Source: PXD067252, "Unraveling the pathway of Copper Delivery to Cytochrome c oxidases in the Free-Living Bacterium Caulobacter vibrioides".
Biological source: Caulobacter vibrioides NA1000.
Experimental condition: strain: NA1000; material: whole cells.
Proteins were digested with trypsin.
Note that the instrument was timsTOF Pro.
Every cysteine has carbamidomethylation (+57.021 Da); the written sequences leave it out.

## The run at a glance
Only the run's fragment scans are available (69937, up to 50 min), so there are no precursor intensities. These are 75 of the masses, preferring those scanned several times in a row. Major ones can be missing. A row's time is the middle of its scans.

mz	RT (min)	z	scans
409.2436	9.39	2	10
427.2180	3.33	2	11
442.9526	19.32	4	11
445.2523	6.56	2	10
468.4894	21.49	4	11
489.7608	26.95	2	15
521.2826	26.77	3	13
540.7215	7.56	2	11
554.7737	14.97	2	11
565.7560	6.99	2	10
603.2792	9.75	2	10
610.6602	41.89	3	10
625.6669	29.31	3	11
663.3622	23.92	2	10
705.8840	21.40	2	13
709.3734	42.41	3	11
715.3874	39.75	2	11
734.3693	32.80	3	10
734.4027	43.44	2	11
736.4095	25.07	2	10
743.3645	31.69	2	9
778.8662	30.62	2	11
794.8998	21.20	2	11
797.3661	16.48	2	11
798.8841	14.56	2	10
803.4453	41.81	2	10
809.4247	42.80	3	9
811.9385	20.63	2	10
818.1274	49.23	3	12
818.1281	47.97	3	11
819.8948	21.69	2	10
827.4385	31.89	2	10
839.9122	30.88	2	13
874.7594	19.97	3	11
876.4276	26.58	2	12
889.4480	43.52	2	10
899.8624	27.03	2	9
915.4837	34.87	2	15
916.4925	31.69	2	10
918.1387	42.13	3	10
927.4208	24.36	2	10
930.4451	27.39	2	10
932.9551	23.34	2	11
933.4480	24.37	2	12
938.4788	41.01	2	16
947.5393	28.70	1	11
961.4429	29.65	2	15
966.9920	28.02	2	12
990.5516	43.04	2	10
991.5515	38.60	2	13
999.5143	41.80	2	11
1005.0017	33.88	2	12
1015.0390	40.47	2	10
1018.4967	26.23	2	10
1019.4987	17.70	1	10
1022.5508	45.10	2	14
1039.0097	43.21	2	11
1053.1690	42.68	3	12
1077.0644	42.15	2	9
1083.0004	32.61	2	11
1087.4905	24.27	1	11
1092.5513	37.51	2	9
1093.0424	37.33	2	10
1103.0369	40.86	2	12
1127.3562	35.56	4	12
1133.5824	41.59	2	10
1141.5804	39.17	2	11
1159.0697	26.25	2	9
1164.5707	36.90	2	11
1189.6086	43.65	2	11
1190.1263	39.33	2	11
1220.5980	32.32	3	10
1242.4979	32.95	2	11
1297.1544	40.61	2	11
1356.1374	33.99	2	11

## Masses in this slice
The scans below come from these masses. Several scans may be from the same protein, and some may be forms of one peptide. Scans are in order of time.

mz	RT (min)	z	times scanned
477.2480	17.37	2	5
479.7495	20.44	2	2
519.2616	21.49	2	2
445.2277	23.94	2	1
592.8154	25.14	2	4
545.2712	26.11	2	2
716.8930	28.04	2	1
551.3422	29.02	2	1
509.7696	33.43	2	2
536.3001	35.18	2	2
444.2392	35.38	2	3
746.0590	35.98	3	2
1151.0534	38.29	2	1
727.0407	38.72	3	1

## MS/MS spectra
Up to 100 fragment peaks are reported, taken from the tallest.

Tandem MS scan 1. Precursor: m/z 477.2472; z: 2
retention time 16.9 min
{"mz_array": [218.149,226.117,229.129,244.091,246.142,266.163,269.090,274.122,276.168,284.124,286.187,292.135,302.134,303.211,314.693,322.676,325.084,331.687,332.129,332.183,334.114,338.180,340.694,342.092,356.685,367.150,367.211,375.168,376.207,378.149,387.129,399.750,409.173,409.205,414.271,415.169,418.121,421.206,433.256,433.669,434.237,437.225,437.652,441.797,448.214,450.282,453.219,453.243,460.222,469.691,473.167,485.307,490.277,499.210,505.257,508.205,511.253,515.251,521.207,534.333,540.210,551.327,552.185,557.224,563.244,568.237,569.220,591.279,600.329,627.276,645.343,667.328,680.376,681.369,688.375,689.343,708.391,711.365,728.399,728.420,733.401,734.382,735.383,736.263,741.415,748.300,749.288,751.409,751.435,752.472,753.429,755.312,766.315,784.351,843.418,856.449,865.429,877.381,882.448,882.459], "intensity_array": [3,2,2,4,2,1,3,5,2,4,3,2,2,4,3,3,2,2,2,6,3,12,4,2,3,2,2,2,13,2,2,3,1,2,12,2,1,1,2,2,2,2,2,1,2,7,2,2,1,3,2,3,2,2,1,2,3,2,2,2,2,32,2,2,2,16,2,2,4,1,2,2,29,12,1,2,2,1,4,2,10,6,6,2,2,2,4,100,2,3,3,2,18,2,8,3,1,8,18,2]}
Likeliest peptide: AMAETFKR - 99%
Interpreted peaks: 274.122 -> b3, 276.168 -> y4^2, 284.124 -> int. AET-H2O, 286.187 -> y2-NH3, 302.134 -> int. AET, 303.211 -> y2, 331.687 -> y5-H2O^2, 332.129 -> int. MAE, 376.207 -> y6^2, 433.256 -> y3-NH3, 450.282 -> y3, 551.327 -> y4, 680.376 -> y5, 733.401 -> y6-H2O, 734.382 -> y6-NH3, 751.409 -> y6, 865.429 -> y7-NH3, 882.448 -> y7

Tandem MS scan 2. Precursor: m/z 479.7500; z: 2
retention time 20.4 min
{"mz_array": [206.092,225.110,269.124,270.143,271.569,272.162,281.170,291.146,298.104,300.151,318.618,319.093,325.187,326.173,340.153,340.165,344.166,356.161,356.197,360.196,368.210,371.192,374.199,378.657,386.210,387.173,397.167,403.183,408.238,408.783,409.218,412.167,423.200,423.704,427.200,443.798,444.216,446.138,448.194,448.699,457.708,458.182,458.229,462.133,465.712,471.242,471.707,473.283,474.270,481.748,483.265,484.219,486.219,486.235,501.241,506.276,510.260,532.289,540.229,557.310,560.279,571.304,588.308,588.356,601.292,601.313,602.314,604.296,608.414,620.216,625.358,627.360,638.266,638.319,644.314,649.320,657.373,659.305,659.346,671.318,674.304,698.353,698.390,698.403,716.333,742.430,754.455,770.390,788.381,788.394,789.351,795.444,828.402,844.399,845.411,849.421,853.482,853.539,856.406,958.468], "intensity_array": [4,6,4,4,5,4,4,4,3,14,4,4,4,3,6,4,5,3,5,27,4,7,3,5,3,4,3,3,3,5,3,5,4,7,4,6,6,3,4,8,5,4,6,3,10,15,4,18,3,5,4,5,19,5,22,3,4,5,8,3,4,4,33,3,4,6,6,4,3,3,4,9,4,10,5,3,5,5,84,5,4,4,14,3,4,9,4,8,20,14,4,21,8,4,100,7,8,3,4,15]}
Likeliest peptide: LGEADIGQR - 99%
Interpreted peaks: 272.162 -> a3, 300.151 -> b3, 360.196 -> y3, 371.192 -> b4, 471.242 -> prec-NH3^2, 473.283 -> y4, 486.219 -> b5, 588.308 -> y5, 638.319 -> b7-H2O, 659.346 -> y6, 788.394 -> y7, 845.411 -> y8

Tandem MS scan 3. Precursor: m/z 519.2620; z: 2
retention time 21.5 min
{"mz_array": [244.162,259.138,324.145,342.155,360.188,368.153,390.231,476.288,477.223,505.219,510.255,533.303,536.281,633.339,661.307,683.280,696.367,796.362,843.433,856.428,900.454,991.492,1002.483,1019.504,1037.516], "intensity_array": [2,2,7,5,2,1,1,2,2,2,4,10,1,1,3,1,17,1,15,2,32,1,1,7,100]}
Likeliest peptide: HGFYGVTTR - 99%
Interpreted peaks: 259.138 -> y2-NH3, 324.145 -> b3-H2O, 342.155 -> b3, 360.188 -> y3-NH3, 477.223 -> a4, 505.219 -> b4, 510.255 -> prec-H2O^2, 533.303 -> y5, 661.307 -> b6, 696.367 -> y6, 843.433 -> y7, 900.454 -> y8, 1037.516 -> prec

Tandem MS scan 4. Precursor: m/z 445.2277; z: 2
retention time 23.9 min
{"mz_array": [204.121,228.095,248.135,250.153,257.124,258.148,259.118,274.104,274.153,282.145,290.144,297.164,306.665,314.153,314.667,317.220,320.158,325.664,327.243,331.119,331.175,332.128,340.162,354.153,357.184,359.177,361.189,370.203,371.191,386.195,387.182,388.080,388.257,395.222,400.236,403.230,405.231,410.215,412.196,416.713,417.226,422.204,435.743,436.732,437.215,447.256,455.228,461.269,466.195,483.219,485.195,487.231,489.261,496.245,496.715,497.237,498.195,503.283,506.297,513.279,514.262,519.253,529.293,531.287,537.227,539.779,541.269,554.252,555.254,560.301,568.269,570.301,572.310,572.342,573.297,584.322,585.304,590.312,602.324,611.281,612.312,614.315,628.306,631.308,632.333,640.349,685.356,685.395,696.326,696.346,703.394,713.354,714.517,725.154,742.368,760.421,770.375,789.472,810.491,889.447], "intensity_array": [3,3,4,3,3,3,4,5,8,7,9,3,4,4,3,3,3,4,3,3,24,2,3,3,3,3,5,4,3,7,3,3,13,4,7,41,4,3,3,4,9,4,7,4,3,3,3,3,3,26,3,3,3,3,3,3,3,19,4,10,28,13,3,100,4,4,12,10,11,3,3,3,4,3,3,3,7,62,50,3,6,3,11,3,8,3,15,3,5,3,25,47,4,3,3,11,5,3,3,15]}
Likeliest peptide: GFT(-h2o)AQIDR - 90%
Interpreted peaks: 290.144 -> y2, 331.175 -> a4, 359.177 -> b4, 403.230 -> y3, 416.713 -> y7^2, 487.231 -> b5, 513.279 -> y4-H2O, 514.262 -> y4-NH3, 531.287 -> y4, 584.322 -> y5-H2O, 585.304 -> y5-NH3, 602.324 -> y5, 685.356 -> y6, 889.447 -> prec

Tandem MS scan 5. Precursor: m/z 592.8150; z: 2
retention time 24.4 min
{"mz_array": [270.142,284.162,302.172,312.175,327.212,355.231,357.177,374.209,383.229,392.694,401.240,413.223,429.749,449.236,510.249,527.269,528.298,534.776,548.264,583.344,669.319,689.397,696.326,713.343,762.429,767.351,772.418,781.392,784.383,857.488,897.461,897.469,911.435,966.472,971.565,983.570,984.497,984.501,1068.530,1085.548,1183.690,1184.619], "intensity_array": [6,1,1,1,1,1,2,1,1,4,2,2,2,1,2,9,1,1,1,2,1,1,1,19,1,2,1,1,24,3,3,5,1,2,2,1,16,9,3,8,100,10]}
Likeliest peptide: VTSLAWNTHR - 99%
Interpreted peaks: 270.142 -> b3-H2O, 284.162 -> int. TSL-H2O, 302.172 -> int. TSL, 312.175 -> y2, 357.177 -> y5^2, 383.229 -> b4-H2O, 392.694 -> y6^2, 401.240 -> b4, 413.223 -> y3, 449.236 -> y7^2, 510.249 -> y4-NH3, 527.269 -> y4, 696.326 -> y5-NH3, 713.343 -> y5, 767.351 -> y6-NH3, 784.383 -> y6, 897.469 -> y7, 966.472 -> y8-H2O, 984.501 -> y8, 1068.530 -> y9-NH3, 1085.548 -> y9, 1184.619 -> prec

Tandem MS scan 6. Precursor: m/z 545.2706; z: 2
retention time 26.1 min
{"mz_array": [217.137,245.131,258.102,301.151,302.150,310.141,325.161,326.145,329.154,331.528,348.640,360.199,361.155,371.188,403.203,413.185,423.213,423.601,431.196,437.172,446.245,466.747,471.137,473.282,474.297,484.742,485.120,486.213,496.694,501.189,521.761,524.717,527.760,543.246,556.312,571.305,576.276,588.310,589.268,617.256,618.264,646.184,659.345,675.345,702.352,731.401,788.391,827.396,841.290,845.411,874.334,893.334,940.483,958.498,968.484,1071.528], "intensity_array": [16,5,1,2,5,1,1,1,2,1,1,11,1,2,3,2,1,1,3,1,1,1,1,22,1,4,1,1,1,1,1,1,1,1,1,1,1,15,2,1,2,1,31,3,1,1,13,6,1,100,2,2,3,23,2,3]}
Against scan 2, this peptide measures about 131.04 Da heavier. Shared peaks include that scan's y3, y4, y5, y6, y7 and y8. Shifted by that mass: that scan's b3 to 431.196 (b4 here), b5 to 617.256 (b6 here).
Likeliest peptide: MLGEADIGQR - 99%
Interpreted peaks: 217.137 -> a2, 245.131 -> b2, 302.150 -> b3, 360.199 -> y3, 403.203 -> a4, 413.185 -> b4-H2O, 423.213 -> y8^2, 431.196 -> b4, 473.282 -> y4, 588.310 -> y5, 589.268 -> a6, 617.256 -> b6, 659.345 -> y6, 788.391 -> y7, 827.396 -> y8-H2O, 845.411 -> y8, 940.483 -> y9-H2O, 958.498 -> y9

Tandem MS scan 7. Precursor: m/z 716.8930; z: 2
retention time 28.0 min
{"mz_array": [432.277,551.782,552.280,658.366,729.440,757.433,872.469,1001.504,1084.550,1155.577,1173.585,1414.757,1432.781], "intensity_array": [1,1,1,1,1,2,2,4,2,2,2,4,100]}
Likeliest peptide: RPYAVAVDETALK - 90%
Interpreted peaks: 432.277 -> y4, 551.782 -> b10^2, 552.280 -> b10^2 13C, 658.366 -> b6, 729.440 -> a7, 757.433 -> b7, 872.469 -> b8, 1001.504 -> b9, 1084.550 -> b10-H2O, 1155.577 -> b11-H2O, 1173.585 -> b11, 1432.781 -> prec

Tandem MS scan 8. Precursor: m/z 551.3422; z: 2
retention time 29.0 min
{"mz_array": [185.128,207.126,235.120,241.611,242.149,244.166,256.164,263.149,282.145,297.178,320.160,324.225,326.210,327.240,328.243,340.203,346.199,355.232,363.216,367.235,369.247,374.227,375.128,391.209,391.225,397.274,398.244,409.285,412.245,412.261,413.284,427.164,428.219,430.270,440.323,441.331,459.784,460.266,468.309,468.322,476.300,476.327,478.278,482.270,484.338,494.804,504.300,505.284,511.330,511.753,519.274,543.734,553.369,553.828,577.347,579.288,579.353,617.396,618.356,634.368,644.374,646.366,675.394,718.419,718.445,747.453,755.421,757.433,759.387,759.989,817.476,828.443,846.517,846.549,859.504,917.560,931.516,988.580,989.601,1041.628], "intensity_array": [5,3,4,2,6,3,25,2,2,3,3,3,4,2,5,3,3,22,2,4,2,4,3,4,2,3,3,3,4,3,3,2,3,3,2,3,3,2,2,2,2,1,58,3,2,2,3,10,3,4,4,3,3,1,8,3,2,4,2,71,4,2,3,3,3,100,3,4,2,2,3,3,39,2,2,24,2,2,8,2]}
Likeliest peptide: IAAVIGVPHPK - 99%
Interpreted peaks: 185.128 -> b2, 207.126 -> int. PH-CO, 235.120 -> int. PH, 242.149 -> int. AAV, 244.166 -> y2, 256.164 -> b3, 327.240 -> a4, 355.232 -> b4, 363.216 -> y3-H2O, 367.235 -> int. IGVP, 369.247 -> int. VIGV, 374.227 -> y7^2, 391.209 -> int. GVPH, 440.323 -> a5, 460.266 -> y4-H2O, 468.322 -> b5, 478.278 -> y4, 494.804 -> y10^2, 577.347 -> y5, 634.368 -> y6, 747.453 -> y7, 846.517 -> y8, 917.560 -> y9, 988.580 -> y10

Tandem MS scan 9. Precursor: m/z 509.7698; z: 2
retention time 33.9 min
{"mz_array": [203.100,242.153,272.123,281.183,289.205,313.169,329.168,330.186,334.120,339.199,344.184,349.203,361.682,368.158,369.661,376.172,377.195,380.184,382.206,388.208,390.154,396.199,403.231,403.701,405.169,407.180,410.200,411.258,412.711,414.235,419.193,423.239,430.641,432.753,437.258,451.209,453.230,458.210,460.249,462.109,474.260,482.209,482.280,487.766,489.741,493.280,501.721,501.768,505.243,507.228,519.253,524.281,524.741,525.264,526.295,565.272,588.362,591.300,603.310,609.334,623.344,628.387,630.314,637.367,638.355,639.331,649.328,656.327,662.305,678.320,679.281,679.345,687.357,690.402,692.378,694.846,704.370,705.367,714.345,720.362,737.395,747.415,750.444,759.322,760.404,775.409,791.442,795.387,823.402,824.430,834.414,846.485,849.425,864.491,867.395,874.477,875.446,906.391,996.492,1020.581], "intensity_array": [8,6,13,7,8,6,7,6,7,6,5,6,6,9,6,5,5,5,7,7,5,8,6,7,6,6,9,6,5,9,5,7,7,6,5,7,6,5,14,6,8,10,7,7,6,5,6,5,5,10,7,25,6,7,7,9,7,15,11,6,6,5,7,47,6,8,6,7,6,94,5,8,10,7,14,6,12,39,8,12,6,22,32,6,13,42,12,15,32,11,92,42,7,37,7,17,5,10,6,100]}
Likeliest peptide: ALGVSMGDLR - 99%
Interpreted peaks: 242.153 -> b3, 403.231 -> y3, 460.249 -> y4, 474.260 -> y9^2, 591.300 -> y5, 678.320 -> y6, 834.414 -> y8

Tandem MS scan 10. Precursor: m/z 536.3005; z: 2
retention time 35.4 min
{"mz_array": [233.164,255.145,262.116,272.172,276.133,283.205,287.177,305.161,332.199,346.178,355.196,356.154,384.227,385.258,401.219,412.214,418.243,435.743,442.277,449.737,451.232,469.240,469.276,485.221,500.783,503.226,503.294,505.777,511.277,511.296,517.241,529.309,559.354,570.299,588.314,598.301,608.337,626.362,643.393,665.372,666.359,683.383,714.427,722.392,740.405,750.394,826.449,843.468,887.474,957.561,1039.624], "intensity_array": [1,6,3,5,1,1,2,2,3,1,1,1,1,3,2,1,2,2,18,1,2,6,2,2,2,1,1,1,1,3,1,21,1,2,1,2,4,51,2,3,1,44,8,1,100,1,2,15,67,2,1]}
Likeliest peptide: ALFGGPSGLPR - 99%
Interpreted peaks: 255.145 -> y2-NH3, 272.172 -> y2, 332.199 -> b3, 355.196 -> int. PSGL, 385.258 -> y3, 442.277 -> y4, 500.783 -> y10^2, 511.296 -> y5-H2O, 529.309 -> y5, 626.362 -> y6, 665.372 -> y7-H2O, 666.359 -> y7-NH3, 683.383 -> y7, 722.392 -> y8-H2O, 740.405 -> y8, 887.474 -> y9

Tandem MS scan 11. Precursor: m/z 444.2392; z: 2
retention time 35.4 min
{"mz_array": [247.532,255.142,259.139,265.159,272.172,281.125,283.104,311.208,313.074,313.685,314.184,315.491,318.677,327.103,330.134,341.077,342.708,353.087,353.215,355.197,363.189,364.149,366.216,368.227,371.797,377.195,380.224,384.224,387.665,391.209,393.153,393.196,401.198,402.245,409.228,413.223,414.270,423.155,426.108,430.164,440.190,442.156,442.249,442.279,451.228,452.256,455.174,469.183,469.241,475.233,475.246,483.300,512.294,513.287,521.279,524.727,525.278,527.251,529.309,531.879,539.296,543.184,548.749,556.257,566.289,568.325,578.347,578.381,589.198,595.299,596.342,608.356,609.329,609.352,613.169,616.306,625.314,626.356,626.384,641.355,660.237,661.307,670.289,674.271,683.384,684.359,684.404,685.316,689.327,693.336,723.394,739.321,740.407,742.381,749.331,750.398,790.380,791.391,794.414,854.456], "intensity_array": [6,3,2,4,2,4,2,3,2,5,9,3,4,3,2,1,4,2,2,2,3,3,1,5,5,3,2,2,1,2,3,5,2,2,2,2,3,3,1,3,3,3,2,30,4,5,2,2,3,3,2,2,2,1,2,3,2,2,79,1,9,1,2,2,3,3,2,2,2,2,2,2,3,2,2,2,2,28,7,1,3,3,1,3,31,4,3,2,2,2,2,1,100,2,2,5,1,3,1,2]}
Relative to scan 10, the neutral mass is about 184.12 Da lighter. Shared peaks include scan 10's y2, y4, y5, y6, y7 and y8.
Likeliest peptide: FGGPSGLPR - 99%
Interpreted peaks: 255.142 -> y2-NH3, 265.159 -> y5^2, 272.172 -> y2, 313.685 -> y6^2, 355.197 -> int. PSGL, 368.227 -> y3-NH3, 442.279 -> y4, 529.309 -> y5, 608.356 -> y6-H2O, 609.329 -> y6-NH3, 616.306 -> b7, 626.356 -> y6, 683.384 -> y7, 740.407 -> y8

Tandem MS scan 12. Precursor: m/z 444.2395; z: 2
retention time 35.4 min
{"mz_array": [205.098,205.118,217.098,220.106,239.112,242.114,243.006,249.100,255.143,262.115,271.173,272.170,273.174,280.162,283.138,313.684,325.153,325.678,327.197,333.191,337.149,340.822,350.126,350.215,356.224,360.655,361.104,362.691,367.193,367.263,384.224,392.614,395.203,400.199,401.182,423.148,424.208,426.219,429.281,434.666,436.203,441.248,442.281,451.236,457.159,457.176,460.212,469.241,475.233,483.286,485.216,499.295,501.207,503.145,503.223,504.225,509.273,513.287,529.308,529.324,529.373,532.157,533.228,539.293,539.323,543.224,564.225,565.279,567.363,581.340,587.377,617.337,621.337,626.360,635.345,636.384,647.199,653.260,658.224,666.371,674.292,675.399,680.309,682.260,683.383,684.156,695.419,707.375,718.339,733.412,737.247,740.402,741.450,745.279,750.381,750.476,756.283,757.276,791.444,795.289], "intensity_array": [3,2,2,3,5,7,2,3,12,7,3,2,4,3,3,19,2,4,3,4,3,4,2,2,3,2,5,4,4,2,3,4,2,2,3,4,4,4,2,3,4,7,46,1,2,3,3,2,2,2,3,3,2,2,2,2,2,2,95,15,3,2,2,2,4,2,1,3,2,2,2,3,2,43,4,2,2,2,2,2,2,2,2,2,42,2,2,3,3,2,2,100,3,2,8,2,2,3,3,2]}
The same precursor as scan 11 and at about the same time. Shared peaks include that scan's y2, y4, y5, y6, y6^2, y7 and y8.
Likeliest peptide: FGGPSGLPR - 99%
Interpreted peaks: 205.098 -> b2, 242.114 -> int. GPS, 255.143 -> y2-NH3, 262.115 -> b3, 272.170 -> y2, 313.684 -> y6^2, 333.191 -> y7-H2O^2, 442.281 -> y4, 475.233 -> a6, 485.216 -> b6-H2O, 503.223 -> b6, 529.308 -> y5, 626.360 -> y6, 683.383 -> y7, 740.402 -> y8

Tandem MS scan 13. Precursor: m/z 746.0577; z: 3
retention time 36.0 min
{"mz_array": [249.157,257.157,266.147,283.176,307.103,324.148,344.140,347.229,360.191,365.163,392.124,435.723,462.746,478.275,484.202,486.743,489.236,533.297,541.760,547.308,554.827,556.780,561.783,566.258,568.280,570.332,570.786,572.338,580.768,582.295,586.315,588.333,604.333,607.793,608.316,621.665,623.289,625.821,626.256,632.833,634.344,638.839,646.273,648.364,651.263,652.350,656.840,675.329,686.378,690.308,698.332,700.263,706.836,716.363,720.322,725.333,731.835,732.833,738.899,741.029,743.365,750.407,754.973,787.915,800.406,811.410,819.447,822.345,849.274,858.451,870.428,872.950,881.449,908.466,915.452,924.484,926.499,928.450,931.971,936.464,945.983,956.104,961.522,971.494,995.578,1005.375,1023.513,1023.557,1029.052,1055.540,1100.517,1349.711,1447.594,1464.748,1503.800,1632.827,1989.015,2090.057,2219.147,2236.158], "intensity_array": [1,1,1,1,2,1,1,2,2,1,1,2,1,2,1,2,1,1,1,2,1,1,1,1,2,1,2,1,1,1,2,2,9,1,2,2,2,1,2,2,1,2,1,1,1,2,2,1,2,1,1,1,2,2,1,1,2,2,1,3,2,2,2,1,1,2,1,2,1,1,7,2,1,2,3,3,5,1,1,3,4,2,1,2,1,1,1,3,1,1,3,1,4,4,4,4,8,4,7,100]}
Likeliest peptide: WEERPLLVIETHEGAEVTK - 99%
Interpreted peaks: 347.229 -> y3, 435.723 -> y8^2, 462.746 -> b7^2, 541.760 -> y10-H2O^2, 547.308 -> y5, 586.315 -> y6-H2O, 604.333 -> y6, 656.840 -> y12^2, 698.332 -> b5, 811.410 -> b6, 870.428 -> y8, 924.484 -> b7, 936.464 -> b16-H2O^2, 971.494 -> y9, 1023.557 -> b8, 1100.517 -> y10, 1349.711 -> b11-NH3, 1503.800 -> b12, 1632.827 -> b13, 1989.015 -> b17, 2090.057 -> b18, 2236.158 -> prec

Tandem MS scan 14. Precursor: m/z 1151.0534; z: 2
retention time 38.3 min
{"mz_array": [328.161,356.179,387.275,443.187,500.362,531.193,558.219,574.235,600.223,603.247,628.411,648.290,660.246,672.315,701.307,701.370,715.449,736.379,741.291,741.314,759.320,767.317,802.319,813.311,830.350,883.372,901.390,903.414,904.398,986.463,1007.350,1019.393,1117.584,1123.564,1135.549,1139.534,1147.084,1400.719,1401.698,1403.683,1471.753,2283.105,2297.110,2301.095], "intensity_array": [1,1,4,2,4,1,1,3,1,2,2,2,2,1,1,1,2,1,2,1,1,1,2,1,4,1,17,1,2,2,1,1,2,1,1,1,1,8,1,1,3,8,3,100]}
Likeliest peptide: VETEDGQAAPWDGETSGALLVR - 90%
Interpreted peaks: 328.161 -> int. GQAA, 387.275 -> y3, 500.362 -> y4, 574.235 -> b5, 628.411 -> y6, 715.449 -> y7, 736.379 -> y14^2, 741.314 -> b7-H2O, 759.320 -> b7, 813.311 -> b8-NH3, 830.350 -> b8, 883.372 -> b9-H2O, 901.390 -> b9, 986.463 -> y19^2, 1117.584 -> y11, 1400.719 -> y13, 1471.753 -> y14, 2301.095 -> prec

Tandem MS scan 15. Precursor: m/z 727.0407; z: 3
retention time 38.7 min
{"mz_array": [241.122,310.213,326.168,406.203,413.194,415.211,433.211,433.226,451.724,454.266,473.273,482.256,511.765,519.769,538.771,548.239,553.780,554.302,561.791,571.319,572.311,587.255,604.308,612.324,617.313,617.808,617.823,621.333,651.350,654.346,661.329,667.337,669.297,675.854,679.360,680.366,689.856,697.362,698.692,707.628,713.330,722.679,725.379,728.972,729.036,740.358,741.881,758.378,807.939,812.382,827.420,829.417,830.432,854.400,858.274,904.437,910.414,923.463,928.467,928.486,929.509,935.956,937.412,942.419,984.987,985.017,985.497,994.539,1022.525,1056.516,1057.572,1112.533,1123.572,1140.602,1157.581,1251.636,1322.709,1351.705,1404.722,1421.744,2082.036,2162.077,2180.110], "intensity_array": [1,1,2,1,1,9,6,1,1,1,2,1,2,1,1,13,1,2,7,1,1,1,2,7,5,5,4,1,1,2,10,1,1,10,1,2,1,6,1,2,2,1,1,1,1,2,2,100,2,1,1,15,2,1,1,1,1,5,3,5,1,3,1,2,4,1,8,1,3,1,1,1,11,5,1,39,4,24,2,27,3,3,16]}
Likeliest peptide: PLVYSHPEVTQVAPLDGSGGR - 99%
Interpreted peaks: 310.213 -> b3, 326.168 -> int. PEV, 406.203 -> y9-H2O^2, 415.211 -> y9^2, 433.211 -> y5, 473.273 -> b4, 511.765 -> b9^2, 519.769 -> y11-H2O^2, 548.239 -> y6, 617.313 -> b11-H2O^2, 617.808 -> b11-NH3^2, 654.346 -> int. PEVTQV, 661.329 -> y7, 667.337 -> b12-NH3^2, 675.854 -> b12^2, 679.360 -> b6-H2O, 697.362 -> b6, 740.358 -> y8-H2O, 741.881 -> y15^2, 758.378 -> y8, 807.939 -> b15-NH3^2, 812.382 -> y9-NH3, 829.417 -> y9, 923.463 -> b8, 928.486 -> y10, 984.987 -> y19^2, 985.497 -> y19^2 13C, 1022.525 -> b9, 1123.572 -> b10, 1157.581 -> y12, 1251.636 -> b11, 1404.722 -> b13-NH3, 1421.744 -> b13, 2082.036 -> y20

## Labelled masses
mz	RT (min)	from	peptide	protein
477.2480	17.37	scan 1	AMAETFKR	Long-chain-fatty-acid--CoA ligase (A0A0H3C3Z8)
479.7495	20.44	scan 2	LGEADIGQR	ABC-type transporter, permease component (A0A0H3C964)
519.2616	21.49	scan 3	HGFYGVTTR	TetR-family transcriptional regulator (A0A0H3C524)
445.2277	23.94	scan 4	GFT(-h2o)AQIDR	ABC-type transporter, permease component (A0A0H3C964)
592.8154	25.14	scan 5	VTSLAWNTHR	Long-chain-fatty-acid--CoA ligase (A0A0H3C3Z8)
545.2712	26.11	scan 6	MLGEADIGQR	ABC-type transporter, permease component (A0A0H3C964)
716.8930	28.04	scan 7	RPYAVAVDETALK	ABC-type transporter, permease component (A0A0H3C964)
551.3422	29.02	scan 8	IAAVIGVPHPK	Long-chain-fatty-acid--CoA ligase (A0A0H3C3Z8)
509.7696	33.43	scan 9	ALGVSMGDLR	ABC-type transporter, permease component (A0A0H3C964)
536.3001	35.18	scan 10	ALFGGPSGLPR	ABC-type transporter, permease component (A0A0H3C964)
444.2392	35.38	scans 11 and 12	FGGPSGLPR	ABC-type transporter, permease component (A0A0H3C964)
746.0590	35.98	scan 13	WEERPLLVIETHEGAEVTK	Long-chain-fatty-acid--CoA ligase (A0A0H3C3Z8)
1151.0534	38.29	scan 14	VETEDGQAAPWDGETSGALLVR	Long-chain-fatty-acid--CoA ligase (A0A0H3C3Z8)
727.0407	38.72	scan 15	PLVYSHPEVTQVAPLDGSGGR	ABC-type transporter, permease component (A0A0H3C964)

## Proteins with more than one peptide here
- Scans 1, 5, 8, 13 and 14: 5 peptides of Long-chain-fatty-acid--CoA ligase (CCNA_00192, A0A0H3C3Z8). These scans cover residues 68-77, 309-316, 371-392 and 462-491 of its 539 residues.
- Scans 2, 4, 6, 7, 9, 10, 11, 12 and 15: 8 peptides of ABC-type transporter, permease component (CCNA_02172, A0A0H3C964). These scans cover residues 42-49, 63-73, 77-97, 163-175, 218-227 and 317-326 of its 401 residues.